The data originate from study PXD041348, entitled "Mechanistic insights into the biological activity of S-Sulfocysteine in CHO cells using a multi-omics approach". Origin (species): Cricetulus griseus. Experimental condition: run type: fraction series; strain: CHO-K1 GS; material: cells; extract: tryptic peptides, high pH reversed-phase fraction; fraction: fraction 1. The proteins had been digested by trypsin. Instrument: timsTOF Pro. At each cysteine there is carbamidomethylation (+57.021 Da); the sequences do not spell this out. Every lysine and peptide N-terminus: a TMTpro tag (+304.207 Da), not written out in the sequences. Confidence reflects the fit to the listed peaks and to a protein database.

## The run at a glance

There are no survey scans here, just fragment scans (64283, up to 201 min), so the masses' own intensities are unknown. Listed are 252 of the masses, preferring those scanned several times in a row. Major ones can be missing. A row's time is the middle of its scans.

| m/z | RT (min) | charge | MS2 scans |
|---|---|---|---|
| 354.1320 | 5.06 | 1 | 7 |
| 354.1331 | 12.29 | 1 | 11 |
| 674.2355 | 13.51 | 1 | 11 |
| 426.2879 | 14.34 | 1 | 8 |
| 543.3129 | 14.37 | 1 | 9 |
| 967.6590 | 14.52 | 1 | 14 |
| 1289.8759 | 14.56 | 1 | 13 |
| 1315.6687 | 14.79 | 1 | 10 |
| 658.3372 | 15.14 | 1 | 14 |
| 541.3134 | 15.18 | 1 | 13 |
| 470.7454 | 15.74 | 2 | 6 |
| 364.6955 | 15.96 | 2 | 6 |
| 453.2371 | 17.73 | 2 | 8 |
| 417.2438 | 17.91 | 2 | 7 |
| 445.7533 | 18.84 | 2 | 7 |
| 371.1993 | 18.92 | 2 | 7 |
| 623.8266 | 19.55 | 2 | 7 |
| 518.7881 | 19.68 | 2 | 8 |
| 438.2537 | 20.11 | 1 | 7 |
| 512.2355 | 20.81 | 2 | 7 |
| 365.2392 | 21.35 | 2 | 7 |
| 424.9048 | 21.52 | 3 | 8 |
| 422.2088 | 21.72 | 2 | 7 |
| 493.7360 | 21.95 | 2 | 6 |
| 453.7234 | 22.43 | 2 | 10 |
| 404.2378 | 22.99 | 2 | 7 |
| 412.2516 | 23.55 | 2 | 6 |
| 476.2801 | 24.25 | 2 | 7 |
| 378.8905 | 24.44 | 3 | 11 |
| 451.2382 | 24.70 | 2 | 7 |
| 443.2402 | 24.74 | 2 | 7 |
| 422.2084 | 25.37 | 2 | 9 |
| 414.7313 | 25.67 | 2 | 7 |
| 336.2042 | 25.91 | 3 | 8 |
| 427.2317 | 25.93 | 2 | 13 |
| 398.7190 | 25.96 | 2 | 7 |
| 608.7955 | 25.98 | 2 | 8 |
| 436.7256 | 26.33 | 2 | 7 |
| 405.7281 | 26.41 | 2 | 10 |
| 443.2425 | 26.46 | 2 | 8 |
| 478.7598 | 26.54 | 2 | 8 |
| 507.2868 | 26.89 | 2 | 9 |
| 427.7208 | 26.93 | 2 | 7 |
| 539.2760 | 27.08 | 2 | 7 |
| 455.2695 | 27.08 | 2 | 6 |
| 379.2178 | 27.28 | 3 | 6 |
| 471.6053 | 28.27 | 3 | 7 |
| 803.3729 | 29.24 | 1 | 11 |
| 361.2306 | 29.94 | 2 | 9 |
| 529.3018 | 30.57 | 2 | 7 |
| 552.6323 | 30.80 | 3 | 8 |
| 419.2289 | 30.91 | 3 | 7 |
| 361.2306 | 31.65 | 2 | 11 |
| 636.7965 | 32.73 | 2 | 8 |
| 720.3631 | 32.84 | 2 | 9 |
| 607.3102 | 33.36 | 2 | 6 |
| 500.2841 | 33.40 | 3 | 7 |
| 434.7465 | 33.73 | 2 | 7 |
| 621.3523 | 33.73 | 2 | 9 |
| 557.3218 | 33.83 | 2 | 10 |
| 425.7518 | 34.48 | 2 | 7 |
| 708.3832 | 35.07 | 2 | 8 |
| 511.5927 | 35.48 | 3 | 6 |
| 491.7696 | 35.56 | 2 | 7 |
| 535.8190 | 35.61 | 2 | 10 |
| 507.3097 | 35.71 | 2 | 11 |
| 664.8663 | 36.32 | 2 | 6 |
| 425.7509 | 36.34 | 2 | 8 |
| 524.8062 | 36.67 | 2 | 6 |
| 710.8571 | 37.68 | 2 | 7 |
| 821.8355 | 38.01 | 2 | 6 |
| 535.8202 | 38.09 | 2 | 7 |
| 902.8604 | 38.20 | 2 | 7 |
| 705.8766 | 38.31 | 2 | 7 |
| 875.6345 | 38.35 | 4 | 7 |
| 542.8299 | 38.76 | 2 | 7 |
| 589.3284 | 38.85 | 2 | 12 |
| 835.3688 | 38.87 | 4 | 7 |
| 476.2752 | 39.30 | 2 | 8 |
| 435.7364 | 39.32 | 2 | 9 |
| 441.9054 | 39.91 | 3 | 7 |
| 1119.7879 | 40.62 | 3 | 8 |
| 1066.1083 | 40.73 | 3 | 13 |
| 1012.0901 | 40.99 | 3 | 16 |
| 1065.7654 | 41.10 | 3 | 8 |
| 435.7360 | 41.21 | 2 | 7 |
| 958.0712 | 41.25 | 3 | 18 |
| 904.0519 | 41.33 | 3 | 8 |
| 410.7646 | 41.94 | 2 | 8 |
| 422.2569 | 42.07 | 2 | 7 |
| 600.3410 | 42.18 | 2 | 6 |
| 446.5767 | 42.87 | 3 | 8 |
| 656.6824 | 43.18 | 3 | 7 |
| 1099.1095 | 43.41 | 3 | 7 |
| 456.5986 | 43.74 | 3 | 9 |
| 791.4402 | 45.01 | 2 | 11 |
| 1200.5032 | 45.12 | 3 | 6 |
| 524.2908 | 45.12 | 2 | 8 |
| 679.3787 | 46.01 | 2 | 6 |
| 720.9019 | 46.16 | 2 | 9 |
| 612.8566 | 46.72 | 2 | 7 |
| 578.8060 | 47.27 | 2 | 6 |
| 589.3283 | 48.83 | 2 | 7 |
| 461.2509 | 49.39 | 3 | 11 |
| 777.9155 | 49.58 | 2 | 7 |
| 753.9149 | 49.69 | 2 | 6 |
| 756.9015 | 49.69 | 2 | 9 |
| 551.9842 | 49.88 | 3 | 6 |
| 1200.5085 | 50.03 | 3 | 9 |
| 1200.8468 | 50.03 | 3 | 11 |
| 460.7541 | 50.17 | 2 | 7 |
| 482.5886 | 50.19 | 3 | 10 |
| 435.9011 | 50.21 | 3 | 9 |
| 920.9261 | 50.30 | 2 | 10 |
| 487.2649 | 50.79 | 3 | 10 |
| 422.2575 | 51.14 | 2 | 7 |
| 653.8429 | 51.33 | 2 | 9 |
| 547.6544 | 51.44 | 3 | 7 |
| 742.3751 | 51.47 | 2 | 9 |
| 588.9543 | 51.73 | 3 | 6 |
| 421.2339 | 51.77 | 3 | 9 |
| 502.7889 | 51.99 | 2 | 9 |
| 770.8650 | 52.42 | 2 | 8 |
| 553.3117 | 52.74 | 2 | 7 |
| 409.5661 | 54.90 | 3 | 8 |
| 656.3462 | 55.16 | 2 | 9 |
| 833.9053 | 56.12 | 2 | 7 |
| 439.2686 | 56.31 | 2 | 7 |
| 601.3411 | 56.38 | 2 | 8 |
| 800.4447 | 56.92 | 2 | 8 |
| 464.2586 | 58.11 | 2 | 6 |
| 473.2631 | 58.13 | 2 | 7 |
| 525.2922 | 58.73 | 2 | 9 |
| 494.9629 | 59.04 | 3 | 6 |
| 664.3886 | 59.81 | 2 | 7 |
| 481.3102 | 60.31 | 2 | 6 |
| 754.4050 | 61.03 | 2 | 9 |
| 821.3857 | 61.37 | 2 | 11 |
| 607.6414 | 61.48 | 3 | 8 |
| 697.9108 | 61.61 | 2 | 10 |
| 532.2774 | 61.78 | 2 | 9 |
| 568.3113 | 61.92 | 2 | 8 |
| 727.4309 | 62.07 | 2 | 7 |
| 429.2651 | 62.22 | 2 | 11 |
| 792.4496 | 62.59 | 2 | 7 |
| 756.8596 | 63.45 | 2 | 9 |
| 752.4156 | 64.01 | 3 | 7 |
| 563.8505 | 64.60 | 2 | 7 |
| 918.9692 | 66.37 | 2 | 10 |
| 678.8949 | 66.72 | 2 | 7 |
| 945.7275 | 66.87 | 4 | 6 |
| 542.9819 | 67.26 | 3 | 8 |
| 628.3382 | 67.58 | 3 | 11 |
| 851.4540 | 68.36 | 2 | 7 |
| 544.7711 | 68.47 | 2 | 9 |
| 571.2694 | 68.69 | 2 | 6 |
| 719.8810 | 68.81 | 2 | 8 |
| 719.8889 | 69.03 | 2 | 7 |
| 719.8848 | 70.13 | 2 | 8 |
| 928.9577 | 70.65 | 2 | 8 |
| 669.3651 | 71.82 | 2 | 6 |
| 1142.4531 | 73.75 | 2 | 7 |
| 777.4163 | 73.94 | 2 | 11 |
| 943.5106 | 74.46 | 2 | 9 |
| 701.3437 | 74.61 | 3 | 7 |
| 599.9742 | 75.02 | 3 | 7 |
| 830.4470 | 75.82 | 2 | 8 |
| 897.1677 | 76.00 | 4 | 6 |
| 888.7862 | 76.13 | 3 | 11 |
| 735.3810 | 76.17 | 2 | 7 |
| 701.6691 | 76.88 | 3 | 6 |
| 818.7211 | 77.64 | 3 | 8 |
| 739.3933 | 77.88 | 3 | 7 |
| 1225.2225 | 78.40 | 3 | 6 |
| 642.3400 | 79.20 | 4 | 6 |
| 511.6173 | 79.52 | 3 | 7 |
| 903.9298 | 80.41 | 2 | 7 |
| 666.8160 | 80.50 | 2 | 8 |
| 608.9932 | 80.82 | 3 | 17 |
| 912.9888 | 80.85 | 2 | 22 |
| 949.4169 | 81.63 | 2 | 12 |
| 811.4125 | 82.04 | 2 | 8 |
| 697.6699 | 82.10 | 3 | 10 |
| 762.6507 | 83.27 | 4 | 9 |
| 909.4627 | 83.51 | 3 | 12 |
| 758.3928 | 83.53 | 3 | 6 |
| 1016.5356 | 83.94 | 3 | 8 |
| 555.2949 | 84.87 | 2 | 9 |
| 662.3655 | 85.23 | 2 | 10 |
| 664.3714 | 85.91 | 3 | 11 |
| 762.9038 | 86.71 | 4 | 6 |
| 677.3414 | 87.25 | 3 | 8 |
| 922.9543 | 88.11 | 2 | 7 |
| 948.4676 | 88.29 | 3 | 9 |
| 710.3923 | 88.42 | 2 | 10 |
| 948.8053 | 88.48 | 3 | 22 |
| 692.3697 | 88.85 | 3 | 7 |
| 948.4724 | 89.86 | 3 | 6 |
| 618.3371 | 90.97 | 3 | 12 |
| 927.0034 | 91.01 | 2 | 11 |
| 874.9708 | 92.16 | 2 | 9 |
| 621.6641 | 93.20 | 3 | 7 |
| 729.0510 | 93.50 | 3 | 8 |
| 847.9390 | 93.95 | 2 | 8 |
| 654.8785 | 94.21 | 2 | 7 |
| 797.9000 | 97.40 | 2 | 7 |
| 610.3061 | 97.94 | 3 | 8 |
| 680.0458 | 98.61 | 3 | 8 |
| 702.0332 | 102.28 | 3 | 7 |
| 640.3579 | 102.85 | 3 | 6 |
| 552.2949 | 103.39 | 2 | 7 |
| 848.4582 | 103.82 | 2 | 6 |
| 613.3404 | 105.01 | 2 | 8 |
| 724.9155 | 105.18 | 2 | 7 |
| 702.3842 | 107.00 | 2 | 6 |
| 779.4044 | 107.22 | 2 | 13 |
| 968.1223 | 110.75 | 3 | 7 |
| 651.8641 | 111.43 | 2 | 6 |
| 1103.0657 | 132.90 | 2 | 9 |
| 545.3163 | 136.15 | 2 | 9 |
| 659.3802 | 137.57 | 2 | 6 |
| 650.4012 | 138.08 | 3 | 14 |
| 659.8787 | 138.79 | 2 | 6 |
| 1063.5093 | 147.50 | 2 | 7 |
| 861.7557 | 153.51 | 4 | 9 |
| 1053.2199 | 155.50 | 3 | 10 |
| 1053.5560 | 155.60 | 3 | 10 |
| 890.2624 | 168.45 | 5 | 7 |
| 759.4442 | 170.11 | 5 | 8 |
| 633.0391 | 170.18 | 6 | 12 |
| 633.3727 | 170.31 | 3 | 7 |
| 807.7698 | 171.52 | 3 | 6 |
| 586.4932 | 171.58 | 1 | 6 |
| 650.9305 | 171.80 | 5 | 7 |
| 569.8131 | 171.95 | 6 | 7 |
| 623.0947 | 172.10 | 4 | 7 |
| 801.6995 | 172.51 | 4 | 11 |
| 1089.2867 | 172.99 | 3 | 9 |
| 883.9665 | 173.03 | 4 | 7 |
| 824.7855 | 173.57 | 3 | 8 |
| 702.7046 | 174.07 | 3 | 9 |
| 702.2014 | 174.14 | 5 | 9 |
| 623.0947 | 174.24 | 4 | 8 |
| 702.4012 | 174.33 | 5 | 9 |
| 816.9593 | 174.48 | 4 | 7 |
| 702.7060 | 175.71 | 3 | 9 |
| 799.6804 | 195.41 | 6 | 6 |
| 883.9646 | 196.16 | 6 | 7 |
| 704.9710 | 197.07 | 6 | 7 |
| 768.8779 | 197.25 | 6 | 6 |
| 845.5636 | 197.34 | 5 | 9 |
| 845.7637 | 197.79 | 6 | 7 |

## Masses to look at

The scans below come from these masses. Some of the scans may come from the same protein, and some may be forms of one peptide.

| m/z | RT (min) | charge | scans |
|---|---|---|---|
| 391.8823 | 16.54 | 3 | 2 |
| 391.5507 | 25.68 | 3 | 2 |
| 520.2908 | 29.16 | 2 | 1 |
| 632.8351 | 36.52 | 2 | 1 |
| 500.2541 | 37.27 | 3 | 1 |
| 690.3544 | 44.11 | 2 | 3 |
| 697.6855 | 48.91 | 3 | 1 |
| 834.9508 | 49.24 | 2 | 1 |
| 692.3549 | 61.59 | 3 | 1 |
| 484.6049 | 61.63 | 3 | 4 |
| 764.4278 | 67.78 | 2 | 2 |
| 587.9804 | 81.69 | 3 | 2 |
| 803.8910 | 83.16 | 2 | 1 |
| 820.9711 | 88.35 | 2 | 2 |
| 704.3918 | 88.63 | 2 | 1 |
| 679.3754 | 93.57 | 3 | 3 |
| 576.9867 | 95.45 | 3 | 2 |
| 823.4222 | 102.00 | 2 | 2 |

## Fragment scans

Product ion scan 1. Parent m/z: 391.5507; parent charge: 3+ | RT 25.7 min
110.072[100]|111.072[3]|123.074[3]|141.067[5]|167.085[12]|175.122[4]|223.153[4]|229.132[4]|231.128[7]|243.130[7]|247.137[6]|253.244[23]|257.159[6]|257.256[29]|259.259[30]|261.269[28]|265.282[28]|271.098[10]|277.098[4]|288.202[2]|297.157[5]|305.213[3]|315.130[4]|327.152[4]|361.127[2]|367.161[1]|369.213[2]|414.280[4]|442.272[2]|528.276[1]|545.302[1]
Sequence: HADQEIR
Match probability: 0.99
What each peak is:
110.072[100] immonium H|111.072[3] unassigned|123.074[3] unassigned|141.067[5] unassigned|167.085[12] unassigned|175.122[4] unassigned|223.153[4] unassigned|229.132[4] unassigned|231.128[7] unassigned|243.130[7] unassigned|247.137[6] unassigned|253.244[23] unassigned|257.159[6] b2(2+)|257.256[29] unassigned|259.259[30] unassigned|261.269[28] unassigned|265.282[28] unassigned|271.098[10] unassigned|277.098[4] unassigned|288.202[2] y2|297.157[5] unassigned|305.213[3] tag ion|315.130[4] int(ADQ)|327.152[4] unassigned|361.127[2] unassigned|367.161[1] unassigned|369.213[2] unassigned|414.280[4] a1|442.272[2] b1|528.276[1] y4-NH3|545.302[1] y4

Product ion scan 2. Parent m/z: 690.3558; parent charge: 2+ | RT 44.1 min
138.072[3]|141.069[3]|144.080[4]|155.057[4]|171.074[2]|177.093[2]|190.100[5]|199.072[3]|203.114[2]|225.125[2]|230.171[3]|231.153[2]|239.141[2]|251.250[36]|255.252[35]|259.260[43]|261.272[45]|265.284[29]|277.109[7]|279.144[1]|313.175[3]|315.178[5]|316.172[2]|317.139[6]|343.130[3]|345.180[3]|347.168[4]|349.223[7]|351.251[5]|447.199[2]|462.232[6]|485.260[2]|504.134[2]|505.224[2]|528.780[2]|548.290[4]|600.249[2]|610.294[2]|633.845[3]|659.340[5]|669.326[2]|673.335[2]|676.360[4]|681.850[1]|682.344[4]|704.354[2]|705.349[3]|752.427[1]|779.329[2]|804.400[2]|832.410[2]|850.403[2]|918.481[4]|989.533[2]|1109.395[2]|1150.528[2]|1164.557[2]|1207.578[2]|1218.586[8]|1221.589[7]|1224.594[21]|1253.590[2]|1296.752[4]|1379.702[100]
Sequence: unknown

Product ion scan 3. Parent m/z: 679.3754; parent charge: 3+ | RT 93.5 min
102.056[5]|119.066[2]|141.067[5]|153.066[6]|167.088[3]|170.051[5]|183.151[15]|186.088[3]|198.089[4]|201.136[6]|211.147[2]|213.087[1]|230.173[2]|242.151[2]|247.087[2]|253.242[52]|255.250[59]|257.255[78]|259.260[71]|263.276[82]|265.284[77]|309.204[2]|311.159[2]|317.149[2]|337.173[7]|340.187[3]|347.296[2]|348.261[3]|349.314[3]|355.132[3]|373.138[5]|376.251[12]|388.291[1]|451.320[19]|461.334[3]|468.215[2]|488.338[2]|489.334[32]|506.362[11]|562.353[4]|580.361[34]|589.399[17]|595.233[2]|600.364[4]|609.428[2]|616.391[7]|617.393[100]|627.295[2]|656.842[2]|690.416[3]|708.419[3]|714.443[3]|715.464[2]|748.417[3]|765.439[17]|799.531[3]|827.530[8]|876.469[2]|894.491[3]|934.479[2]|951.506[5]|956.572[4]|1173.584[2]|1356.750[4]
Sequence: ALQPLEEGEGQEK
Match probability: 0.99
What each peak is:
102.056[5] immonium E|119.066[2] unassigned|141.067[5] unassigned|153.066[6] unassigned|167.088[3] unassigned|170.051[5] unassigned|183.151[15] unassigned|186.088[3] unassigned|198.089[4] unassigned|201.136[6] unassigned|211.147[2] unassigned|213.087[1] unassigned|230.173[2] unassigned|242.151[2] unassigned|247.087[2] unassigned|253.242[52] unassigned|255.250[59] unassigned|257.255[78] unassigned|259.260[71] unassigned|263.276[82] unassigned|265.284[77] unassigned|309.204[2] unassigned|311.159[2] unassigned|317.149[2] unassigned|337.173[7] unassigned|340.187[3] int(PLE)|347.296[2] unassigned|348.261[3] unassigned|349.314[3] unassigned|355.132[3] unassigned|373.138[5] unassigned|376.251[12] b1|388.291[1] unassigned|451.320[19] y1|461.334[3] unassigned|468.215[2] unassigned|488.338[2] unassigned|489.334[32] b2|506.362[11] unassigned|562.353[4] y2-H2O|580.361[34] y2|589.399[17] a3|595.233[2] unassigned|600.364[4] b3-NH3|609.428[2] unassigned|616.391[7] unassigned|617.393[100] b3|627.295[2] unassigned|656.842[2] unassigned|690.416[3] y3-H2O|708.419[3] y3|714.443[3] b4|715.464[2] unassigned|748.417[3] y4-NH3|765.439[17] y4|799.531[3] a5|827.530[8] b5|876.469[2] y5-H2O|894.491[3] y5|934.479[2] y6-NH3|951.506[5] y6|956.572[4] b6|1173.584[2] unassigned|1356.750[4] unassigned

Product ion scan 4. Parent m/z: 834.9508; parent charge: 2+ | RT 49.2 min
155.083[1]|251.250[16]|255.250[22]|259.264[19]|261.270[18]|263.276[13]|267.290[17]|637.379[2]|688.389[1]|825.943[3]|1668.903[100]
Sequence: AGPSAQSEGEK
Match probability: 0.60
Not ruled out: another sequence or form, 0.40
What each peak is:
155.083[1] unassigned|251.250[16] unassigned|255.250[22] unassigned|259.264[19] unassigned|261.270[18] unassigned|263.276[13] unassigned|267.290[17] unassigned|637.379[2] y3|688.389[1] b5|825.943[3] p-H2O(2+)|1668.903[100] p

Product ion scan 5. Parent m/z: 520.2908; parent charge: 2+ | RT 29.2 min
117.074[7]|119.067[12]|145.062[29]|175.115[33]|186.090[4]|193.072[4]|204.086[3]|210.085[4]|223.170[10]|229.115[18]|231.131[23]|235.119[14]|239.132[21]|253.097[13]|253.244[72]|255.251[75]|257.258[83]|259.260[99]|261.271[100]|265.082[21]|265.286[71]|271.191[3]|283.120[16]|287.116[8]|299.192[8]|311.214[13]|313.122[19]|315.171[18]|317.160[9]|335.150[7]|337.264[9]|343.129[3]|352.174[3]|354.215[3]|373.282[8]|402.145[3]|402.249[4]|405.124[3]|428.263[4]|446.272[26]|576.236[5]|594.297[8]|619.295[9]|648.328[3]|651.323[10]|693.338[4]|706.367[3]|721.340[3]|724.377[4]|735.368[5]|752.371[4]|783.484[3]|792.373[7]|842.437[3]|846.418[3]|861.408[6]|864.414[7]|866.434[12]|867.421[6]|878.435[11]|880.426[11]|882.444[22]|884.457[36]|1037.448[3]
Sequence: SSDGTIR
Match probability: 0.80
Not ruled out: SSDGTLR, 0.10
What each peak is (first sequence):
117.074[7] unassigned|119.067[12] unassigned|145.062[29] unassigned|175.115[33] unassigned|186.090[4] unassigned|193.072[4] unassigned|204.086[3] unassigned|210.085[4] unassigned|223.170[10] unassigned|229.115[18] unassigned|231.131[23] unassigned|235.119[14] unassigned|239.132[21] unassigned|253.097[13] unassigned|253.244[72] unassigned|255.251[75] unassigned|257.258[83] unassigned|259.260[99] unassigned|261.271[100] unassigned|265.082[21] unassigned|265.286[71] unassigned|271.191[3] unassigned|283.120[16] unassigned|287.116[8] unassigned|299.192[8] unassigned|311.214[13] unassigned|313.122[19] unassigned|315.171[18] unassigned|317.160[9] unassigned|335.150[7] unassigned|337.264[9] unassigned|343.129[3] unassigned|352.174[3] unassigned|354.215[3] unassigned|373.282[8] unassigned|402.145[3] unassigned|402.249[4] unassigned|405.124[3] unassigned|428.263[4] y4-H2O|446.272[26] y4|576.236[5] unassigned|594.297[8] b3|619.295[9] unassigned|648.328[3] y6|651.323[10] b4|693.338[4] unassigned|706.367[3] unassigned|721.340[3] unassigned|724.377[4] a5|735.368[5] unassigned|752.371[4] b5|783.484[3] unassigned|792.373[7] unassigned|842.437[3] unassigned|846.418[3] unassigned|861.408[6] unassigned|864.414[7] unassigned|866.434[12] unassigned|867.421[6] unassigned|878.435[11] unassigned|880.426[11] unassigned|882.444[22] unassigned|884.457[36] unassigned|1037.448[3] unassigned

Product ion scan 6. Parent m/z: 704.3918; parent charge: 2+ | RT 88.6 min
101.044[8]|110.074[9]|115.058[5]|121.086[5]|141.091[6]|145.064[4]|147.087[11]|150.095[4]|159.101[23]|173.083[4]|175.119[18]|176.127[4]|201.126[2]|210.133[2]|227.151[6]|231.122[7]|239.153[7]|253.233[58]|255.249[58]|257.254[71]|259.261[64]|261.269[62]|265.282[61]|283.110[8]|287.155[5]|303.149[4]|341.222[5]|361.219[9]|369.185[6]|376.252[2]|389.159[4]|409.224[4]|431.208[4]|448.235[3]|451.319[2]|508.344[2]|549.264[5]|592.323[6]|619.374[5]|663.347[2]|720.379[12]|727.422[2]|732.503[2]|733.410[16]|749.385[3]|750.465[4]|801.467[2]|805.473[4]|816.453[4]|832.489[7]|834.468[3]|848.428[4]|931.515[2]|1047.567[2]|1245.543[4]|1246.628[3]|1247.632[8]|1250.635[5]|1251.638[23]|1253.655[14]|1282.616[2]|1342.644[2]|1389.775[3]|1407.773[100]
Sequence: SAEQIVDSVR
Match probability: 0.90
What each peak is:
101.044[8] unassigned|110.074[9] unassigned|115.058[5] unassigned|121.086[5] unassigned|141.091[6] unassigned|145.064[4] unassigned|147.087[11] unassigned|150.095[4] unassigned|159.101[23] unassigned|173.083[4] unassigned|175.119[18] y1|176.127[4] unassigned|201.126[2] unassigned|210.133[2] unassigned|227.151[6] unassigned|231.122[7] unassigned|239.153[7] unassigned|253.233[58] unassigned|255.249[58] unassigned|257.254[71] unassigned|259.261[64] unassigned|261.269[62] unassigned|265.282[61] unassigned|283.110[8] unassigned|287.155[5] unassigned|303.149[4] unassigned|341.222[5] unassigned|361.219[9] y3|369.185[6] unassigned|376.252[2] unassigned|389.159[4] unassigned|409.224[4] unassigned|431.208[4] unassigned|448.235[3] unassigned|451.319[2] unassigned|508.344[2] unassigned|549.264[5] unassigned|592.323[6] b3|619.374[5] unassigned|663.347[2] unassigned|720.379[12] b4|727.422[2] unassigned|732.503[2] unassigned|733.410[16] unassigned|749.385[3] unassigned|750.465[4] unassigned|801.467[2] unassigned|805.473[4] unassigned|816.453[4] y7|832.489[7] unassigned|834.468[3] unassigned|848.428[4] unassigned|931.515[2] unassigned|1047.567[2] b7|1245.543[4] unassigned|1246.628[3] unassigned|1247.632[8] unassigned|1250.635[5] unassigned|1251.638[23] unassigned|1253.655[14] unassigned|1282.616[2] unassigned|1342.644[2] unassigned|1389.775[3] unassigned|1407.773[100] p

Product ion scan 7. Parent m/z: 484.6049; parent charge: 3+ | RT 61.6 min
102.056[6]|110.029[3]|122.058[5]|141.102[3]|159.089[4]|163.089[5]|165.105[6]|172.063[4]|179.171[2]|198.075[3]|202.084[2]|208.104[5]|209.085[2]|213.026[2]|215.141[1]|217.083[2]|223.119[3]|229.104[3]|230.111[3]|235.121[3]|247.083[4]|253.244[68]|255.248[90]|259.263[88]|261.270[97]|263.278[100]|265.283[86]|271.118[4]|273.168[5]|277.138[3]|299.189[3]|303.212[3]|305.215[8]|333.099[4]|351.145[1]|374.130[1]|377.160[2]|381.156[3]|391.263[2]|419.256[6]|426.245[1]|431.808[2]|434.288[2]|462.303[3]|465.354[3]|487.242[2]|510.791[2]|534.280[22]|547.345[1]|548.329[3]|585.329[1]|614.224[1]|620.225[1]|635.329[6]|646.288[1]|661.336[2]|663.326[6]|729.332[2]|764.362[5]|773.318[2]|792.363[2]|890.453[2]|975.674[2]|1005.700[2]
Sequence: no confident match

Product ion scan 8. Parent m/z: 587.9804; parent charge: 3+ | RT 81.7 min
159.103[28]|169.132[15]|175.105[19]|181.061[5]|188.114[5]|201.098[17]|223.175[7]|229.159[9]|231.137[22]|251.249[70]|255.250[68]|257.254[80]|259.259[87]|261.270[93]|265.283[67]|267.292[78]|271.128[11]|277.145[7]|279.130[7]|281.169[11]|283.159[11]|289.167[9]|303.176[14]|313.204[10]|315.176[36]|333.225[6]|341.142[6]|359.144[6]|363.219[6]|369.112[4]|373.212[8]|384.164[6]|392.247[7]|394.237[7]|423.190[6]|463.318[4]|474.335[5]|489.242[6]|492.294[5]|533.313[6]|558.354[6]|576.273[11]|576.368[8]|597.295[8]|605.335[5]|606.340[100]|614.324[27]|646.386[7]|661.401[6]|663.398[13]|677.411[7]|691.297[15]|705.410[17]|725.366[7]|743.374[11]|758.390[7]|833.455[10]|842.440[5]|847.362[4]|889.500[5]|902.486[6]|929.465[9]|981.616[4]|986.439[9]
Sequence: SVDVQSVEPVDQR
Match probability: 0.99
What each peak is:
159.103[28] unassigned|169.132[15] unassigned|175.105[19] unassigned|181.061[5] unassigned|188.114[5] unassigned|201.098[17] unassigned|223.175[7] unassigned|229.159[9] unassigned|231.137[22] unassigned|251.249[70] unassigned|255.250[68] unassigned|257.254[80] unassigned|259.259[87] unassigned|261.270[93] unassigned|265.283[67] unassigned|267.292[78] unassigned|271.128[11] unassigned|277.145[7] unassigned|279.130[7] unassigned|281.169[11] unassigned|283.159[11] unassigned|289.167[9] unassigned|303.176[14] y2|313.204[10] unassigned|315.176[36] unassigned|333.225[6] unassigned|341.142[6] unassigned|359.144[6] unassigned|363.219[6] unassigned|369.112[4] unassigned|373.212[8] unassigned|384.164[6] unassigned|392.247[7] b1|394.237[7] unassigned|423.190[6] unassigned|463.318[4] a2|474.335[5] unassigned|489.242[6] unassigned|492.294[5] unassigned|533.313[6] unassigned|558.354[6] unassigned|576.273[11] unassigned|576.368[8] unassigned|597.295[8] y5-NH3|605.335[5] unassigned|606.340[100] b3|614.324[27] y5|646.386[7] unassigned|661.401[6] unassigned|663.398[13] unassigned|677.411[7] a4|691.297[15] unassigned|705.410[17] b4|725.366[7] y6-H2O|743.374[11] y6|758.390[7] unassigned|833.455[10] b5|842.440[5] y7|847.362[4] unassigned|889.500[5] unassigned|902.486[6] b6-H2O|929.465[9] y8|981.616[4] unassigned|986.439[9] unassigned

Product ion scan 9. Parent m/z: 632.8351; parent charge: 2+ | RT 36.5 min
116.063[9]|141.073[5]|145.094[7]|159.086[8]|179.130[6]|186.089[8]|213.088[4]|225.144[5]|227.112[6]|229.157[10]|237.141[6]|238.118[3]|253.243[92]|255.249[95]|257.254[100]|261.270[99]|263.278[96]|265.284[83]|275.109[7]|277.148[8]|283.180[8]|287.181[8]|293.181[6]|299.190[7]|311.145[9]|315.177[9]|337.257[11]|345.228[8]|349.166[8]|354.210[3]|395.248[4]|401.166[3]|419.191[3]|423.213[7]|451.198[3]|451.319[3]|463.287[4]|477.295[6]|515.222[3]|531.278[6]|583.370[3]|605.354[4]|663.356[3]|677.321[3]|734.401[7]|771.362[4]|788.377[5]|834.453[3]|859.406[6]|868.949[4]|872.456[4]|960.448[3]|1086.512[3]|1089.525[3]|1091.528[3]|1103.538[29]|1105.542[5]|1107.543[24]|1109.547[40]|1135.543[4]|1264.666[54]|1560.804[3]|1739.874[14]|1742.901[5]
Sequence: TAQECPVR
Match probability: 0.90
What each peak is:
116.063[9] unassigned|141.073[5] unassigned|145.094[7] unassigned|159.086[8] unassigned|179.130[6] unassigned|186.089[8] unassigned|213.088[4] unassigned|225.144[5] unassigned|227.112[6] unassigned|229.157[10] unassigned|237.141[6] unassigned|238.118[3] unassigned|253.243[92] unassigned|255.249[95] unassigned|257.254[100] unassigned|261.270[99] unassigned|263.278[96] unassigned|265.284[83] unassigned|275.109[7] unassigned|277.148[8] unassigned|283.180[8] unassigned|287.181[8] unassigned|293.181[6] unassigned|299.190[7] unassigned|311.145[9] unassigned|315.177[9] unassigned|337.257[11] unassigned|345.228[8] unassigned|349.166[8] unassigned|354.210[3] y3-NH3|395.248[4] unassigned|401.166[3] unassigned|419.191[3] unassigned|423.213[7] unassigned|451.198[3] unassigned|451.319[3] unassigned|463.287[4] unassigned|477.295[6] b2|515.222[3] unassigned|531.278[6] y4|583.370[3] unassigned|605.354[4] b3|663.356[3] unassigned|677.321[3] unassigned|734.401[7] b4|771.362[4] unassigned|788.377[5] y6|834.453[3] unassigned|859.406[6] y7|868.949[4] unassigned|872.456[4] unassigned|960.448[3] unassigned|1086.512[3] unassigned|1089.525[3] unassigned|1091.528[3] unassigned|1103.538[29] unassigned|1105.542[5] unassigned|1107.543[24] unassigned|1109.547[40] unassigned|1135.543[4] unassigned|1264.666[54] p|1560.804[3] unassigned|1739.874[14] unassigned|1742.901[5] unassigned

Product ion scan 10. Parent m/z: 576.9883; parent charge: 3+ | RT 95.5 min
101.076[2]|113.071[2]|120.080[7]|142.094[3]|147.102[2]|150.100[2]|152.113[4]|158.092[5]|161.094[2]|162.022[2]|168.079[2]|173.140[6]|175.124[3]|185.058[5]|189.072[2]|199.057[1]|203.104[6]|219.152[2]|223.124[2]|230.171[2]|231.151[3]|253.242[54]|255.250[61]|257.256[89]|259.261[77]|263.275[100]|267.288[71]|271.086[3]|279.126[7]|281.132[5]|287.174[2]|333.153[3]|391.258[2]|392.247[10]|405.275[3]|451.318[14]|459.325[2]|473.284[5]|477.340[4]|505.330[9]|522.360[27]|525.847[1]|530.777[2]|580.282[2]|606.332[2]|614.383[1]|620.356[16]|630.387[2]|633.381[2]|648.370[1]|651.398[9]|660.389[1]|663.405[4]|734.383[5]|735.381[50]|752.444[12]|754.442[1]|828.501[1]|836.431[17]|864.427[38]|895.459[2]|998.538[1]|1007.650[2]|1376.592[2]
Sequence: SIDDEITEAK
Match probability: 0.99
What each peak is:
101.076[2] unassigned|113.071[2] unassigned|120.080[7] unassigned|142.094[3] unassigned|147.102[2] unassigned|150.100[2] unassigned|152.113[4] unassigned|158.092[5] unassigned|161.094[2] unassigned|162.022[2] unassigned|168.079[2] unassigned|173.140[6] unassigned|175.124[3] unassigned|185.058[5] unassigned|189.072[2] unassigned|199.057[1] unassigned|203.104[6] unassigned|219.152[2] unassigned|223.124[2] unassigned|230.171[2] unassigned|231.151[3] unassigned|253.242[54] unassigned|255.250[61] unassigned|257.256[89] unassigned|259.261[77] unassigned|263.275[100] unassigned|267.288[71] unassigned|271.086[3] unassigned|279.126[7] unassigned|281.132[5] unassigned|287.174[2] unassigned|333.153[3] unassigned|391.258[2] unassigned|392.247[10] b1|405.275[3] unassigned|451.318[14] y1|459.325[2] unassigned|473.284[5] unassigned|477.340[4] a2|505.330[9] b2|522.360[27] y2|525.847[1] unassigned|530.777[2] unassigned|580.282[2] unassigned|606.332[2] unassigned|614.383[1] unassigned|620.356[16] b3|630.387[2] unassigned|633.381[2] y3-H2O|648.370[1] unassigned|651.398[9] y3|660.389[1] unassigned|663.405[4] unassigned|734.383[5] unassigned|735.381[50] b4|752.444[12] y4|754.442[1] unassigned|828.501[1] unassigned|836.431[17] a5|864.427[38] b5|895.459[2] unassigned|998.538[1] unassigned|1007.650[2] unassigned|1376.592[2] unassigned

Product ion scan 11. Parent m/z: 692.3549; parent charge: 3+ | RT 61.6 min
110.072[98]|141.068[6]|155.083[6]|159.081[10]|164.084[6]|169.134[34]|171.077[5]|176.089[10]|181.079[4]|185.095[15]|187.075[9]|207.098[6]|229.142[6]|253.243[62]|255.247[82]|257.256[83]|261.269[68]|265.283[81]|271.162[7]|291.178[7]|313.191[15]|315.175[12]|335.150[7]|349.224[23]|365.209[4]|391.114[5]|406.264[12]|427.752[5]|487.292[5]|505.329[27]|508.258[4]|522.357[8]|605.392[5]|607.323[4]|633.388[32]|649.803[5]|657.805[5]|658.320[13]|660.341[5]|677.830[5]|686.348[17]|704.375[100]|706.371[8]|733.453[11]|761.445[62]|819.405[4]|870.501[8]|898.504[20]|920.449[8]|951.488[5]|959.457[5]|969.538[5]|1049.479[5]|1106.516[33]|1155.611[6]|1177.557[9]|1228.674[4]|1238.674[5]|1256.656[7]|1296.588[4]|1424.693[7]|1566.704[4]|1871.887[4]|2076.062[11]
Sequence: TVQQHAGETDPVTTMR
Match probability: 0.99
What each peak is:
110.072[98] immonium H|141.068[6] unassigned|155.083[6] unassigned|159.081[10] unassigned|164.084[6] unassigned|169.134[34] unassigned|171.077[5] unassigned|176.089[10] unassigned|181.079[4] unassigned|185.095[15] unassigned|187.075[9] unassigned|207.098[6] unassigned|229.142[6] unassigned|253.243[62] unassigned|255.247[82] unassigned|257.256[83] unassigned|261.269[68] unassigned|265.283[81] unassigned|271.162[7] unassigned|291.178[7] unassigned|313.191[15] unassigned|315.175[12] unassigned|335.150[7] unassigned|349.224[23] unassigned|365.209[4] unassigned|391.114[5] unassigned|406.264[12] b1|427.752[5] unassigned|487.292[5] unassigned|505.329[27] b2|508.258[4] y4|522.357[8] unassigned|605.392[5] a3|607.323[4] y5|633.388[32] b3|649.803[5] unassigned|657.805[5] y12(2+)|658.320[13] unassigned|660.341[5] unassigned|677.830[5] b10-NH3(2+)|686.348[17] b10(2+)|704.375[100] y6|706.371[8] unassigned|733.453[11] a4|761.445[62] b4|819.405[4] y7|870.501[8] unassigned|898.504[20] b5|920.449[8] y8|951.488[5] unassigned|959.457[5] unassigned|969.538[5] b6|1049.479[5] y9|1106.516[33] y10|1155.611[6] b8|1177.557[9] y11|1228.674[4] unassigned|1238.674[5] unassigned|1256.656[7] b9|1296.588[4] y12-H2O|1424.693[7] unassigned|1566.704[4] unassigned|1871.887[4] unassigned|2076.062[11] unassigned

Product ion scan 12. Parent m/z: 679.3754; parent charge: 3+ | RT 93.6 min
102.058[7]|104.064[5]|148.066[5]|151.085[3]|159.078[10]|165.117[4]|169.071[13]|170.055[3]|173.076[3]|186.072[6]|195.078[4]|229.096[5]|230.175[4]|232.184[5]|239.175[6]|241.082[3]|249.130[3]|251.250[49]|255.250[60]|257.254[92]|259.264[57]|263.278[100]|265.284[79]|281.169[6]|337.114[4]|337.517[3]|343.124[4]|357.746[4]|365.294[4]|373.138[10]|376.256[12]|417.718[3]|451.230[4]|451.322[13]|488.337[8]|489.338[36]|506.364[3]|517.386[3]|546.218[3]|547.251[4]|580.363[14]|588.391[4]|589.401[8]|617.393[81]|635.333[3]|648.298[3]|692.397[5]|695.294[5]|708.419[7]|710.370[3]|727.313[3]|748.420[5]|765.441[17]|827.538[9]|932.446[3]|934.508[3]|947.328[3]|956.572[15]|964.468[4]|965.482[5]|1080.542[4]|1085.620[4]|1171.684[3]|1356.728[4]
Same precursor as scan 3 and at about the same time. Shared peaks include that scan's b2, b3, b5, b6, y1, y2, y3 and y4.
Sequence: ALQPLEEGEGQEK
Match probability: 0.99
What each peak is:
102.058[7] unassigned|104.064[5] unassigned|148.066[5] unassigned|151.085[3] unassigned|159.078[10] unassigned|165.117[4] unassigned|169.071[13] unassigned|170.055[3] unassigned|173.076[3] unassigned|186.072[6] unassigned|195.078[4] unassigned|229.096[5] unassigned|230.175[4] unassigned|232.184[5] unassigned|239.175[6] unassigned|241.082[3] unassigned|249.130[3] unassigned|251.250[49] unassigned|255.250[60] unassigned|257.254[92] unassigned|259.264[57] unassigned|263.278[100] unassigned|265.284[79] unassigned|281.169[6] unassigned|337.114[4] unassigned|337.517[3] unassigned|343.124[4] unassigned|357.746[4] unassigned|365.294[4] unassigned|373.138[10] int(EGEG)|376.256[12] b1|417.718[3] unassigned|451.230[4] unassigned|451.322[13] y1|488.337[8] unassigned|489.338[36] b2|506.364[3] unassigned|517.386[3] unassigned|546.218[3] unassigned|547.251[4] unassigned|580.363[14] y2|588.391[4] unassigned|589.401[8] a3|617.393[81] b3|635.333[3] unassigned|648.298[3] unassigned|692.397[5] unassigned|695.294[5] unassigned|708.419[7] y3|710.370[3] y10(2+)|727.313[3] unassigned|748.420[5] y4-NH3|765.441[17] y4|827.538[9] b5|932.446[3] unassigned|934.508[3] unassigned|947.328[3] unassigned|956.572[15] b6|964.468[4] unassigned|965.482[5] unassigned|1080.542[4] y7|1085.620[4] b7|1171.684[3] unassigned|1356.728[4] unassigned

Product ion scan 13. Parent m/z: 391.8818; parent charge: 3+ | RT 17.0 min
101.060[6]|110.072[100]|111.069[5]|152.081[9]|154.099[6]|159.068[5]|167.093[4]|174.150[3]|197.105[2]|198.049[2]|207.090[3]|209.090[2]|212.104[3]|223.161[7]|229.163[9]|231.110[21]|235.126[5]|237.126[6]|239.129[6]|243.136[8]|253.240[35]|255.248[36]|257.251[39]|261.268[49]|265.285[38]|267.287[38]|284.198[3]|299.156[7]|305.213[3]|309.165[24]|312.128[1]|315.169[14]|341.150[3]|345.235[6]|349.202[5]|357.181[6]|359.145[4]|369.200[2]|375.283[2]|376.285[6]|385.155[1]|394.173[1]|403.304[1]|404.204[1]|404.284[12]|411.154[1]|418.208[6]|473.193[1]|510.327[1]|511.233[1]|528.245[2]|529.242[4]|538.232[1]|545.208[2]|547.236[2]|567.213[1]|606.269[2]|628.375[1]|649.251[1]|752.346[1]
Sequence: VSHQAGDR
Match probability: 0.85
Not ruled out: another sequence or form, 0.15
What each peak is:
101.060[6] unassigned|110.072[100] immonium H|111.069[5] unassigned|152.081[9] unassigned|154.099[6] unassigned|159.068[5] unassigned|167.093[4] unassigned|174.150[3] unassigned|197.105[2] unassigned|198.049[2] unassigned|207.090[3] unassigned|209.090[2] unassigned|212.104[3] unassigned|223.161[7] unassigned|229.163[9] unassigned|231.110[21] unassigned|235.126[5] unassigned|237.126[6] unassigned|239.129[6] unassigned|243.136[8] unassigned|253.240[35] unassigned|255.248[36] unassigned|257.251[39] unassigned|261.268[49] unassigned|265.285[38] unassigned|267.287[38] unassigned|284.198[3] unassigned|299.156[7] unassigned|305.213[3] tag ion|309.165[24] unassigned|312.128[1] unassigned|315.169[14] unassigned|341.150[3] unassigned|345.235[6] unassigned|349.202[5] unassigned|357.181[6] unassigned|359.145[4] unassigned|369.200[2] unassigned|375.283[2] unassigned|376.285[6] a1|385.155[1] unassigned|394.173[1] unassigned|403.304[1] unassigned|404.204[1] unassigned|404.284[12] b1|411.154[1] unassigned|418.208[6] y4|473.193[1] unassigned|510.327[1] unassigned|511.233[1] unassigned|528.245[2] y5-H2O|529.242[4] y5-NH3|538.232[1] unassigned|545.208[2] unassigned|547.236[2] unassigned|567.213[1] unassigned|606.269[2] unassigned|628.375[1] b3|649.251[1] unassigned|752.346[1] y7-H2O

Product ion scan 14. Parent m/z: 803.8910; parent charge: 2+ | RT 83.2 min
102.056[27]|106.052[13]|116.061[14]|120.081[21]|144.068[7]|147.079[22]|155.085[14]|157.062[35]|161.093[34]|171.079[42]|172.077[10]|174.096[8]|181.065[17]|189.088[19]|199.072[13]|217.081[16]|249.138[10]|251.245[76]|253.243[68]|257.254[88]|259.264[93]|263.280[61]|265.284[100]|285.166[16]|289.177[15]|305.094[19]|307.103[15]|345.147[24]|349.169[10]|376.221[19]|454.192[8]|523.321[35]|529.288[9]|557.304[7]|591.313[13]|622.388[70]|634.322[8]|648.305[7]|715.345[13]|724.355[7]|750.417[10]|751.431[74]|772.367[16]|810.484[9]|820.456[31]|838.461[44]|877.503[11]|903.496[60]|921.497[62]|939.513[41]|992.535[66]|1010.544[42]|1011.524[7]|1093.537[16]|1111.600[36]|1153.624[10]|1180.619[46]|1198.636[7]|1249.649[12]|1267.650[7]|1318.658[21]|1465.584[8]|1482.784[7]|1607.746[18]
Sequence: AFVESTATSSSES
Match probability: 0.99
What each peak is:
102.056[27] immonium E|106.052[13] unassigned|116.061[14] unassigned|120.081[21] immonium F|144.068[7] unassigned|147.079[22] unassigned|155.085[14] unassigned|157.062[35] unassigned|161.093[34] unassigned|171.079[42] unassigned|172.077[10] unassigned|174.096[8] unassigned|181.065[17] unassigned|189.088[19] unassigned|199.072[13] unassigned|217.081[16] y2-H2O|249.138[10] unassigned|251.245[76] unassigned|253.243[68] unassigned|257.254[88] unassigned|259.264[93] unassigned|263.280[61] unassigned|265.284[100] unassigned|285.166[16] unassigned|289.177[15] unassigned|305.094[19] unassigned|307.103[15] unassigned|345.147[24] unassigned|349.169[10] unassigned|376.221[19] unassigned|454.192[8] unassigned|523.321[35] b2|529.288[9] unassigned|557.304[7] unassigned|591.313[13] unassigned|622.388[70] b3|634.322[8] unassigned|648.305[7] unassigned|715.345[13] unassigned|724.355[7] unassigned|750.417[10] unassigned|751.431[74] b4|772.367[16] unassigned|810.484[9] unassigned|820.456[31] b5-H2O|838.461[44] b5|877.503[11] unassigned|903.496[60] unassigned|921.497[62] b6-H2O|939.513[41] b6|992.535[66] b7-H2O|1010.544[42] b7|1011.524[7] unassigned|1093.537[16] unassigned|1111.600[36] b8|1153.624[10] unassigned|1180.619[46] b9-H2O|1198.636[7] b9|1249.649[12] unassigned|1267.650[7] b10-H2O|1318.658[21] unassigned|1465.584[8] unassigned|1482.784[7] unassigned|1607.746[18] unassigned

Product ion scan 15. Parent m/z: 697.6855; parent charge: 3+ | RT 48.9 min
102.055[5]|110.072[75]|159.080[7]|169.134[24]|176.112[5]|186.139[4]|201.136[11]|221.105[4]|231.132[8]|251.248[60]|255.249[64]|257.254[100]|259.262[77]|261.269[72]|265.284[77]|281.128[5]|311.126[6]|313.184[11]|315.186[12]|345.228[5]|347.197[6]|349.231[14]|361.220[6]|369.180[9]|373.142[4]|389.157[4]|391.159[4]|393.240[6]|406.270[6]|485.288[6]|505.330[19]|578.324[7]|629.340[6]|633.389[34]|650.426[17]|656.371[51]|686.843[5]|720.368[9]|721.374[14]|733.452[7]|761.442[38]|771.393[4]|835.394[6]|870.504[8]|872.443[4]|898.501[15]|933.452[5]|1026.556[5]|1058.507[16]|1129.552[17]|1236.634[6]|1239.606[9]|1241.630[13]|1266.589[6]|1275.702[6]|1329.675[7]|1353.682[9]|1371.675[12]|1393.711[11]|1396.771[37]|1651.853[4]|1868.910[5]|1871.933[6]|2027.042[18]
Against scan 11, the neutral mass is about 15.99 Da heavier. Shared peaks include that scan's b2, b3, b4 and b5. Shifted by that mass: scan 11's y6 to 720.37, y7 to 835.39.
Sequence: TVQQHAGETDPVTTM(ox)R
Match probability: 0.99
What each peak is:
102.055[5] immonium E|110.072[75] immonium H|159.080[7] unassigned|169.134[24] unassigned|176.112[5] unassigned|186.139[4] unassigned|201.136[11] unassigned|221.105[4] unassigned|231.132[8] unassigned|251.248[60] unassigned|255.249[64] unassigned|257.254[100] unassigned|259.262[77] unassigned|261.269[72] unassigned|265.284[77] unassigned|281.128[5] unassigned|311.126[6] unassigned|313.184[11] unassigned|315.186[12] unassigned|345.228[5] unassigned|347.197[6] unassigned|349.231[14] unassigned|361.220[6] unassigned|369.180[9] unassigned|373.142[4] unassigned|389.157[4] unassigned|391.159[4] unassigned|393.240[6] unassigned|406.270[6] unassigned|485.288[6] unassigned|505.330[19] b2|578.324[7] unassigned|629.340[6] unassigned|633.389[34] b3|650.426[17] unassigned|656.371[51] y6-CH4SO|686.843[5] unassigned|720.368[9] y6|721.374[14] unassigned|733.452[7] a4|761.442[38] b4|771.393[4] y7-CH4SO|835.394[6] y7|870.504[8] a5|872.443[4] y8-CH4SO|898.501[15] b5|933.452[5] unassigned|1026.556[5] b7|1058.507[16] y10-CH4SO|1129.552[17] unassigned|1236.634[6] unassigned|1239.606[9] b9-NH3|1241.630[13] unassigned|1266.589[6] unassigned|1275.702[6] unassigned|1329.675[7] unassigned|1353.682[9] b10-H2O|1371.675[12] b10|1393.711[11] unassigned|1396.771[37] unassigned|1651.853[4] unassigned|1868.910[5] unassigned|1871.933[6] unassigned|2027.042[18] unassigned

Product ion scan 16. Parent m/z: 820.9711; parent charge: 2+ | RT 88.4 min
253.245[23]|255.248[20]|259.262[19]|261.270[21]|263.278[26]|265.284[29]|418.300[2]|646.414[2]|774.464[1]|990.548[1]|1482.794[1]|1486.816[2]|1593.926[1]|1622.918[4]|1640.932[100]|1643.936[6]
Sequence: ILDQSEAEK
Match probability: 0.90
What each peak is:
253.245[23] unassigned|255.248[20] unassigned|259.262[19] unassigned|261.270[21] unassigned|263.278[26] unassigned|265.284[29] unassigned|418.300[2] b1|646.414[2] b3|774.464[1] b4|990.548[1] b6|1482.794[1] unassigned|1486.816[2] unassigned|1593.926[1] unassigned|1622.918[4] unassigned|1640.932[100] p|1643.936[6] unassigned

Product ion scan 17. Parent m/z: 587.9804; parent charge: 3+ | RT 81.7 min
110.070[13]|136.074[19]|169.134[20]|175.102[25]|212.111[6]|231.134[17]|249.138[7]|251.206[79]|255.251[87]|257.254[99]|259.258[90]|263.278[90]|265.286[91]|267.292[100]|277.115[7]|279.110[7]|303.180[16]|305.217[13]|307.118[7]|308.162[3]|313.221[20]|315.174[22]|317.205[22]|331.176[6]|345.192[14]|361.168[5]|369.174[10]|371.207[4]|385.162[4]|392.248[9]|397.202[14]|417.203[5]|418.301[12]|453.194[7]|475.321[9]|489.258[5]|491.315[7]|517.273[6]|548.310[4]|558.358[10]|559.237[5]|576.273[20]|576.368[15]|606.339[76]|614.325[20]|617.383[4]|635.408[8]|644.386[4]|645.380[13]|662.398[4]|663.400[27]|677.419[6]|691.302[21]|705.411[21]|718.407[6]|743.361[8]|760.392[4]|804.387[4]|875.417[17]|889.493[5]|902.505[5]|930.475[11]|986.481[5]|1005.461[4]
Same precursor as scan 8 and at about the same time. Shared peaks include scan 8's b1, b3, b4, y2, y5 and y6.
Sequence: SVDVQSVEPVDQR
Match probability: 0.85
Not ruled out: another sequence or form, 0.15
What each peak is:
110.070[13] unassigned|136.074[19] unassigned|169.134[20] unassigned|175.102[25] unassigned|212.111[6] unassigned|231.134[17] unassigned|249.138[7] unassigned|251.206[79] unassigned|255.251[87] unassigned|257.254[99] unassigned|259.258[90] unassigned|263.278[90] unassigned|265.286[91] unassigned|267.292[100] unassigned|277.115[7] unassigned|279.110[7] unassigned|303.180[16] y2|305.217[13] tag ion|307.118[7] unassigned|308.162[3] unassigned|313.221[20] unassigned|315.174[22] unassigned|317.205[22] unassigned|331.176[6] unassigned|345.192[14] unassigned|361.168[5] unassigned|369.174[10] unassigned|371.207[4] unassigned|385.162[4] unassigned|392.248[9] b1|397.202[14] unassigned|417.203[5] unassigned|418.301[12] unassigned|453.194[7] unassigned|475.321[9] unassigned|489.258[5] unassigned|491.315[7] b2|517.273[6] y4|548.310[4] unassigned|558.358[10] unassigned|559.237[5] unassigned|576.273[20] unassigned|576.368[15] unassigned|606.339[76] b3|614.325[20] y5|617.383[4] unassigned|635.408[8] unassigned|644.386[4] unassigned|645.380[13] unassigned|662.398[4] unassigned|663.400[27] unassigned|677.419[6] a4|691.302[21] unassigned|705.411[21] b4|718.407[6] unassigned|743.361[8] y6|760.392[4] unassigned|804.387[4] unassigned|875.417[17] unassigned|889.493[5] unassigned|902.505[5] b6-H2O|930.475[11] unassigned|986.481[5] unassigned|1005.461[4] unassigned

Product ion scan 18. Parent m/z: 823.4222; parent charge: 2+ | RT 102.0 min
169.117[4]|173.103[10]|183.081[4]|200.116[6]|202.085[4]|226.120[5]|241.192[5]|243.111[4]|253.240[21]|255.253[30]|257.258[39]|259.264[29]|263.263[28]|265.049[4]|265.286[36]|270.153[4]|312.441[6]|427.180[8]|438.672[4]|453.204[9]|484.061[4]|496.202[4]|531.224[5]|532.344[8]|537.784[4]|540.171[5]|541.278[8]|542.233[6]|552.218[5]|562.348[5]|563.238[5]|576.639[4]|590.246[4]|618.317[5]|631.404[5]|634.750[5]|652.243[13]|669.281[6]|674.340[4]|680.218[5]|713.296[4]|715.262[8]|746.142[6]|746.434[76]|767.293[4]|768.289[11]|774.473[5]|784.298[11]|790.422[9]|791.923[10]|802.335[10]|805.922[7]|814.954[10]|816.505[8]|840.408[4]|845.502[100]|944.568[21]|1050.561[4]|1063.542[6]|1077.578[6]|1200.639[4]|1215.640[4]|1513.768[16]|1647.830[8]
Sequence: INVDVPEEANQN
Match probability: 0.95
What each peak is:
169.117[4] unassigned|173.103[10] unassigned|183.081[4] unassigned|200.116[6] unassigned|202.085[4] unassigned|226.120[5] unassigned|241.192[5] unassigned|243.111[4] unassigned|253.240[21] unassigned|255.253[30] unassigned|257.258[39] unassigned|259.264[29] unassigned|263.263[28] unassigned|265.049[4] unassigned|265.286[36] unassigned|270.153[4] unassigned|312.441[6] unassigned|427.180[8] int(PEEA)|438.672[4] unassigned|453.204[9] unassigned|484.061[4] unassigned|496.202[4] unassigned|531.224[5] unassigned|532.344[8] b2|537.784[4] unassigned|540.171[5] unassigned|541.278[8] unassigned|542.233[6] unassigned|552.218[5] unassigned|562.348[5] unassigned|563.238[5] unassigned|576.639[4] unassigned|590.246[4] unassigned|618.317[5] unassigned|631.404[5] b3|634.750[5] unassigned|652.243[13] unassigned|669.281[6] int(PEEANQ)|674.340[4] unassigned|680.218[5] unassigned|713.296[4] unassigned|715.262[8] unassigned|746.142[6] unassigned|746.434[76] b4|767.293[4] unassigned|768.289[11] unassigned|774.473[5] unassigned|784.298[11] y7-NH3|790.422[9] unassigned|791.923[10] unassigned|802.335[10] unassigned|805.922[7] unassigned|814.954[10] unassigned|816.505[8] unassigned|840.408[4] unassigned|845.502[100] b5|944.568[21] unassigned|1050.561[4] unassigned|1063.542[6] unassigned|1077.578[6] unassigned|1200.639[4] b8|1215.640[4] unassigned|1513.768[16] b11|1647.830[8] unassigned

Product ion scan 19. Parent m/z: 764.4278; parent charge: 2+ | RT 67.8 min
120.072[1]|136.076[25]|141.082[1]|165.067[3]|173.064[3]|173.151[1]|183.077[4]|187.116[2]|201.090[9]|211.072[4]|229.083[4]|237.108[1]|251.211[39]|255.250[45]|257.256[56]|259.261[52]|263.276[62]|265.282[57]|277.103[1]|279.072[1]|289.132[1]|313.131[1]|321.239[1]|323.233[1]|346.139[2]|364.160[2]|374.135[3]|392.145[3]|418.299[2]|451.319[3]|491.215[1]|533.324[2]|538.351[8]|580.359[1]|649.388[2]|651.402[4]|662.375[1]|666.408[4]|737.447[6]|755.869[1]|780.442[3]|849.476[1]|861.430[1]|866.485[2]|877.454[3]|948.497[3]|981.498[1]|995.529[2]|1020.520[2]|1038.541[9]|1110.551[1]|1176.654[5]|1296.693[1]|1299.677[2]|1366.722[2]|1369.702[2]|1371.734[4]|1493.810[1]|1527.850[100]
Against scan 16, this peptide measures about 113.09 Da lighter. Recurring here: that scan's b1. Shifted by that mass: scan 16's b3 to 533.32 (b2 here), b6 to 877.45 (b5 here).
Sequence: LDQSEAEK
Match probability: 0.75
Not ruled out: another sequence or form, 0.25
What each peak is:
120.072[1] unassigned|136.076[25] unassigned|141.082[1] unassigned|165.067[3] unassigned|173.064[3] unassigned|173.151[1] unassigned|183.077[4] unassigned|187.116[2] unassigned|201.090[9] unassigned|211.072[4] unassigned|229.083[4] unassigned|237.108[1] unassigned|251.211[39] unassigned|255.250[45] unassigned|257.256[56] unassigned|259.261[52] unassigned|263.276[62] unassigned|265.282[57] unassigned|277.103[1] unassigned|279.072[1] unassigned|289.132[1] unassigned|313.131[1] unassigned|321.239[1] unassigned|323.233[1] unassigned|346.139[2] unassigned|364.160[2] unassigned|374.135[3] unassigned|392.145[3] unassigned|418.299[2] b1|451.319[3] y1|491.215[1] unassigned|533.324[2] b2|538.351[8] unassigned|580.359[1] y2|649.388[2] unassigned|651.402[4] y3|662.375[1] unassigned|666.408[4] unassigned|737.447[6] unassigned|755.869[1] unassigned|780.442[3] y4|849.476[1] y5-H2O|861.430[1] unassigned|866.485[2] unassigned|877.454[3] b5|948.497[3] b6|981.498[1] unassigned|995.529[2] y6|1020.520[2] unassigned|1038.541[9] unassigned|1110.551[1] y7|1176.654[5] unassigned|1296.693[1] unassigned|1299.677[2] unassigned|1366.722[2] unassigned|1369.702[2] unassigned|1371.734[4] unassigned|1493.810[1] unassigned|1527.850[100] p

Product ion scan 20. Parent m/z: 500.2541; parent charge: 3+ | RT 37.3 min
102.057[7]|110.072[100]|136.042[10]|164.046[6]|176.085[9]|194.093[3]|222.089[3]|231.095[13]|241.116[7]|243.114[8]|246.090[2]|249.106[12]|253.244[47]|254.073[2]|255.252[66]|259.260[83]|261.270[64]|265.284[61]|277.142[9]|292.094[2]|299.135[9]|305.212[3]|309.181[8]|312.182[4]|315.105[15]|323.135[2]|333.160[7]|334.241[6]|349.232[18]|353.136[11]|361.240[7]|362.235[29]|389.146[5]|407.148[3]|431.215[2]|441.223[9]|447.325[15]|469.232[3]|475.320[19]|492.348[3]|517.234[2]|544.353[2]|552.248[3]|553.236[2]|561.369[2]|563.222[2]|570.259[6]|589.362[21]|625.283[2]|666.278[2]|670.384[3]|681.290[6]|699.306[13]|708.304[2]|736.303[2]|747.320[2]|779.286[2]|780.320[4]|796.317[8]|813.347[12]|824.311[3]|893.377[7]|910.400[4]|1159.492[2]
Sequence: GLNPNEEEHR
Match probability: 0.99
What each peak is:
102.057[7] unassigned|110.072[100] immonium H|136.042[10] unassigned|164.046[6] unassigned|176.085[9] unassigned|194.093[3] unassigned|222.089[3] unassigned|231.095[13] unassigned|241.116[7] unassigned|243.114[8] unassigned|246.090[2] unassigned|249.106[12] unassigned|253.244[47] unassigned|254.073[2] unassigned|255.252[66] unassigned|259.260[83] unassigned|261.270[64] unassigned|265.284[61] unassigned|277.142[9] unassigned|292.094[2] unassigned|299.135[9] unassigned|305.212[3] tag ion|309.181[8] unassigned|312.182[4] unassigned|315.105[15] unassigned|323.135[2] unassigned|333.160[7] unassigned|334.241[6] a1|349.232[18] unassigned|353.136[11] unassigned|361.240[7] unassigned|362.235[29] b1|389.146[5] unassigned|407.148[3] unassigned|431.215[2] unassigned|441.223[9] y3|447.325[15] a2|469.232[3] unassigned|475.320[19] b2|492.348[3] unassigned|517.234[2] unassigned|544.353[2] unassigned|552.248[3] y4-H2O|553.236[2] y4-NH3|561.369[2] a3|563.222[2] unassigned|570.259[6] y4|589.362[21] b3|625.283[2] unassigned|666.278[2] unassigned|670.384[3] unassigned|681.290[6] y5-H2O|699.306[13] y5|708.304[2] unassigned|736.303[2] unassigned|747.320[2] unassigned|779.286[2] unassigned|780.320[4] unassigned|796.317[8] y6-NH3|813.347[12] y6|824.311[3] unassigned|893.377[7] y7-NH3|910.400[4] y7|1159.492[2] unassigned

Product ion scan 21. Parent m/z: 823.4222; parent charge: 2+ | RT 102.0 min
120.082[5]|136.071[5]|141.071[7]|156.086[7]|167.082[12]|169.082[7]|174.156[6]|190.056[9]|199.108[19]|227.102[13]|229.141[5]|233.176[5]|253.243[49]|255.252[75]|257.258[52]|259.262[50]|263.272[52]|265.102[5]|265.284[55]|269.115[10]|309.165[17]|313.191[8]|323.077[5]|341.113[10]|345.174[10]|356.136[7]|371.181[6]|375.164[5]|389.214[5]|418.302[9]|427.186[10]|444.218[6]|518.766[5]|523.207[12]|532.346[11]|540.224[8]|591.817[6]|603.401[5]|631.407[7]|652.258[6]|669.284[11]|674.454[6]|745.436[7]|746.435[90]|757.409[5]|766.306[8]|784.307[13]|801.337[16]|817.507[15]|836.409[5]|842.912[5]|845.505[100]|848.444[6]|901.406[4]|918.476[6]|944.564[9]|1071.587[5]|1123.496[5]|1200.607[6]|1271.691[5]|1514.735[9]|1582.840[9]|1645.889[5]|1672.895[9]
The same precursor as scan 18 and at about the same time. The peaks in common include that scan's b2, b3, b4 and b5.
Sequence: INVDVPEEANQN
Match probability: 0.99
What each peak is:
120.082[5] unassigned|136.071[5] unassigned|141.071[7] unassigned|156.086[7] unassigned|167.082[12] unassigned|169.082[7] unassigned|174.156[6] unassigned|190.056[9] unassigned|199.108[19] unassigned|227.102[13] unassigned|229.141[5] unassigned|233.176[5] unassigned|253.243[49] unassigned|255.252[75] unassigned|257.258[52] unassigned|259.262[50] unassigned|263.272[52] unassigned|265.102[5] unassigned|265.284[55] unassigned|269.115[10] unassigned|309.165[17] unassigned|313.191[8] unassigned|323.077[5] unassigned|341.113[10] unassigned|345.174[10] unassigned|356.136[7] unassigned|371.181[6] unassigned|375.164[5] y3|389.214[5] unassigned|418.302[9] b1|427.186[10] unassigned|444.218[6] unassigned|518.766[5] unassigned|523.207[12] unassigned|532.346[11] b2|540.224[8] unassigned|591.817[6] unassigned|603.401[5] unassigned|631.407[7] b3|652.258[6] unassigned|669.284[11] int(PEEANQ)|674.454[6] unassigned|745.436[7] unassigned|746.435[90] b4|757.409[5] unassigned|766.306[8] unassigned|784.307[13] y7-NH3|801.337[16] y7|817.507[15] a5|836.409[5] unassigned|842.912[5] unassigned|845.505[100] b5|848.444[6] unassigned|901.406[4] unassigned|918.476[6] unassigned|944.564[9] unassigned|1071.587[5] b7|1123.496[5] unassigned|1200.607[6] unassigned|1271.691[5] b9|1514.735[9] unassigned|1582.840[9] unassigned|1645.889[5] unassigned|1672.895[9] unassigned

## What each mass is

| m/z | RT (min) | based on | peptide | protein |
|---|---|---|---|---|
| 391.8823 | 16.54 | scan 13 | VSHQAGDR | Mvp |
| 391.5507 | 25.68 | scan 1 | HADQEIR | Mvp |
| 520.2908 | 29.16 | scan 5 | SSDGTIR (I or L uncertain) | WD repeat-containing protein 48 (A0A061I8X4) |
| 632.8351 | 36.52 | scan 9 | TAQECPVR | Wwc2 |
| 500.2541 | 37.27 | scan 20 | GLNPNEEEHR | Cd36 |
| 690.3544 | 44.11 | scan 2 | not assigned | - |
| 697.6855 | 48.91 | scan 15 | TVQQHAGETDPVTTM(ox)R | Hagh |
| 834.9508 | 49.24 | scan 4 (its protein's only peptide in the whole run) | AGPSAQSEGEK (uncertain) | HAUS augmin-like complex subunit 7 (A0A061HU63), if the peptide is right (rests on one peptide) |
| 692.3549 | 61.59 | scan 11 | TVQQHAGETDPVTTMR | Hagh |
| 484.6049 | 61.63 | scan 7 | not assigned | - |
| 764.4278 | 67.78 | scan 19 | LDQSEAEK (uncertain) | Mvp, if the peptide is right |
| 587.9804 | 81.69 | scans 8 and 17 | SVDVQSVEPVDQR | Mvp |
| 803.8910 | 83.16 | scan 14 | AFVESTATSSSES | Rgs17 |
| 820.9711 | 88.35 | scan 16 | ILDQSEAEK | Mvp |
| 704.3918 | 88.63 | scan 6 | SAEQIVDSVR | Protein SCO2 homolog, mitochondrial (A0A9J7GS35) |
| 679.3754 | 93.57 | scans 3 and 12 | ALQPLEEGEGQEK | Mvp |
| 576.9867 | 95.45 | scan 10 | SIDDEITEAK | Prkaa1 |
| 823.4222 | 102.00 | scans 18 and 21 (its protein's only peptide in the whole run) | INVDVPEEANQN | Leucine-rich repeat-containing protein 40 (A0A061IMK9) (rests on one peptide) |

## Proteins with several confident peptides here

- Scans 1, 3, 8, 12, 13, 16 and 17: 5 peptides of Major vault protein (Mvp, A0A9J7JHQ7). These scans cover residues 85-91, 336-356, 637-649 and 693-701 of its 902 residues. Scan 19 may belong here too.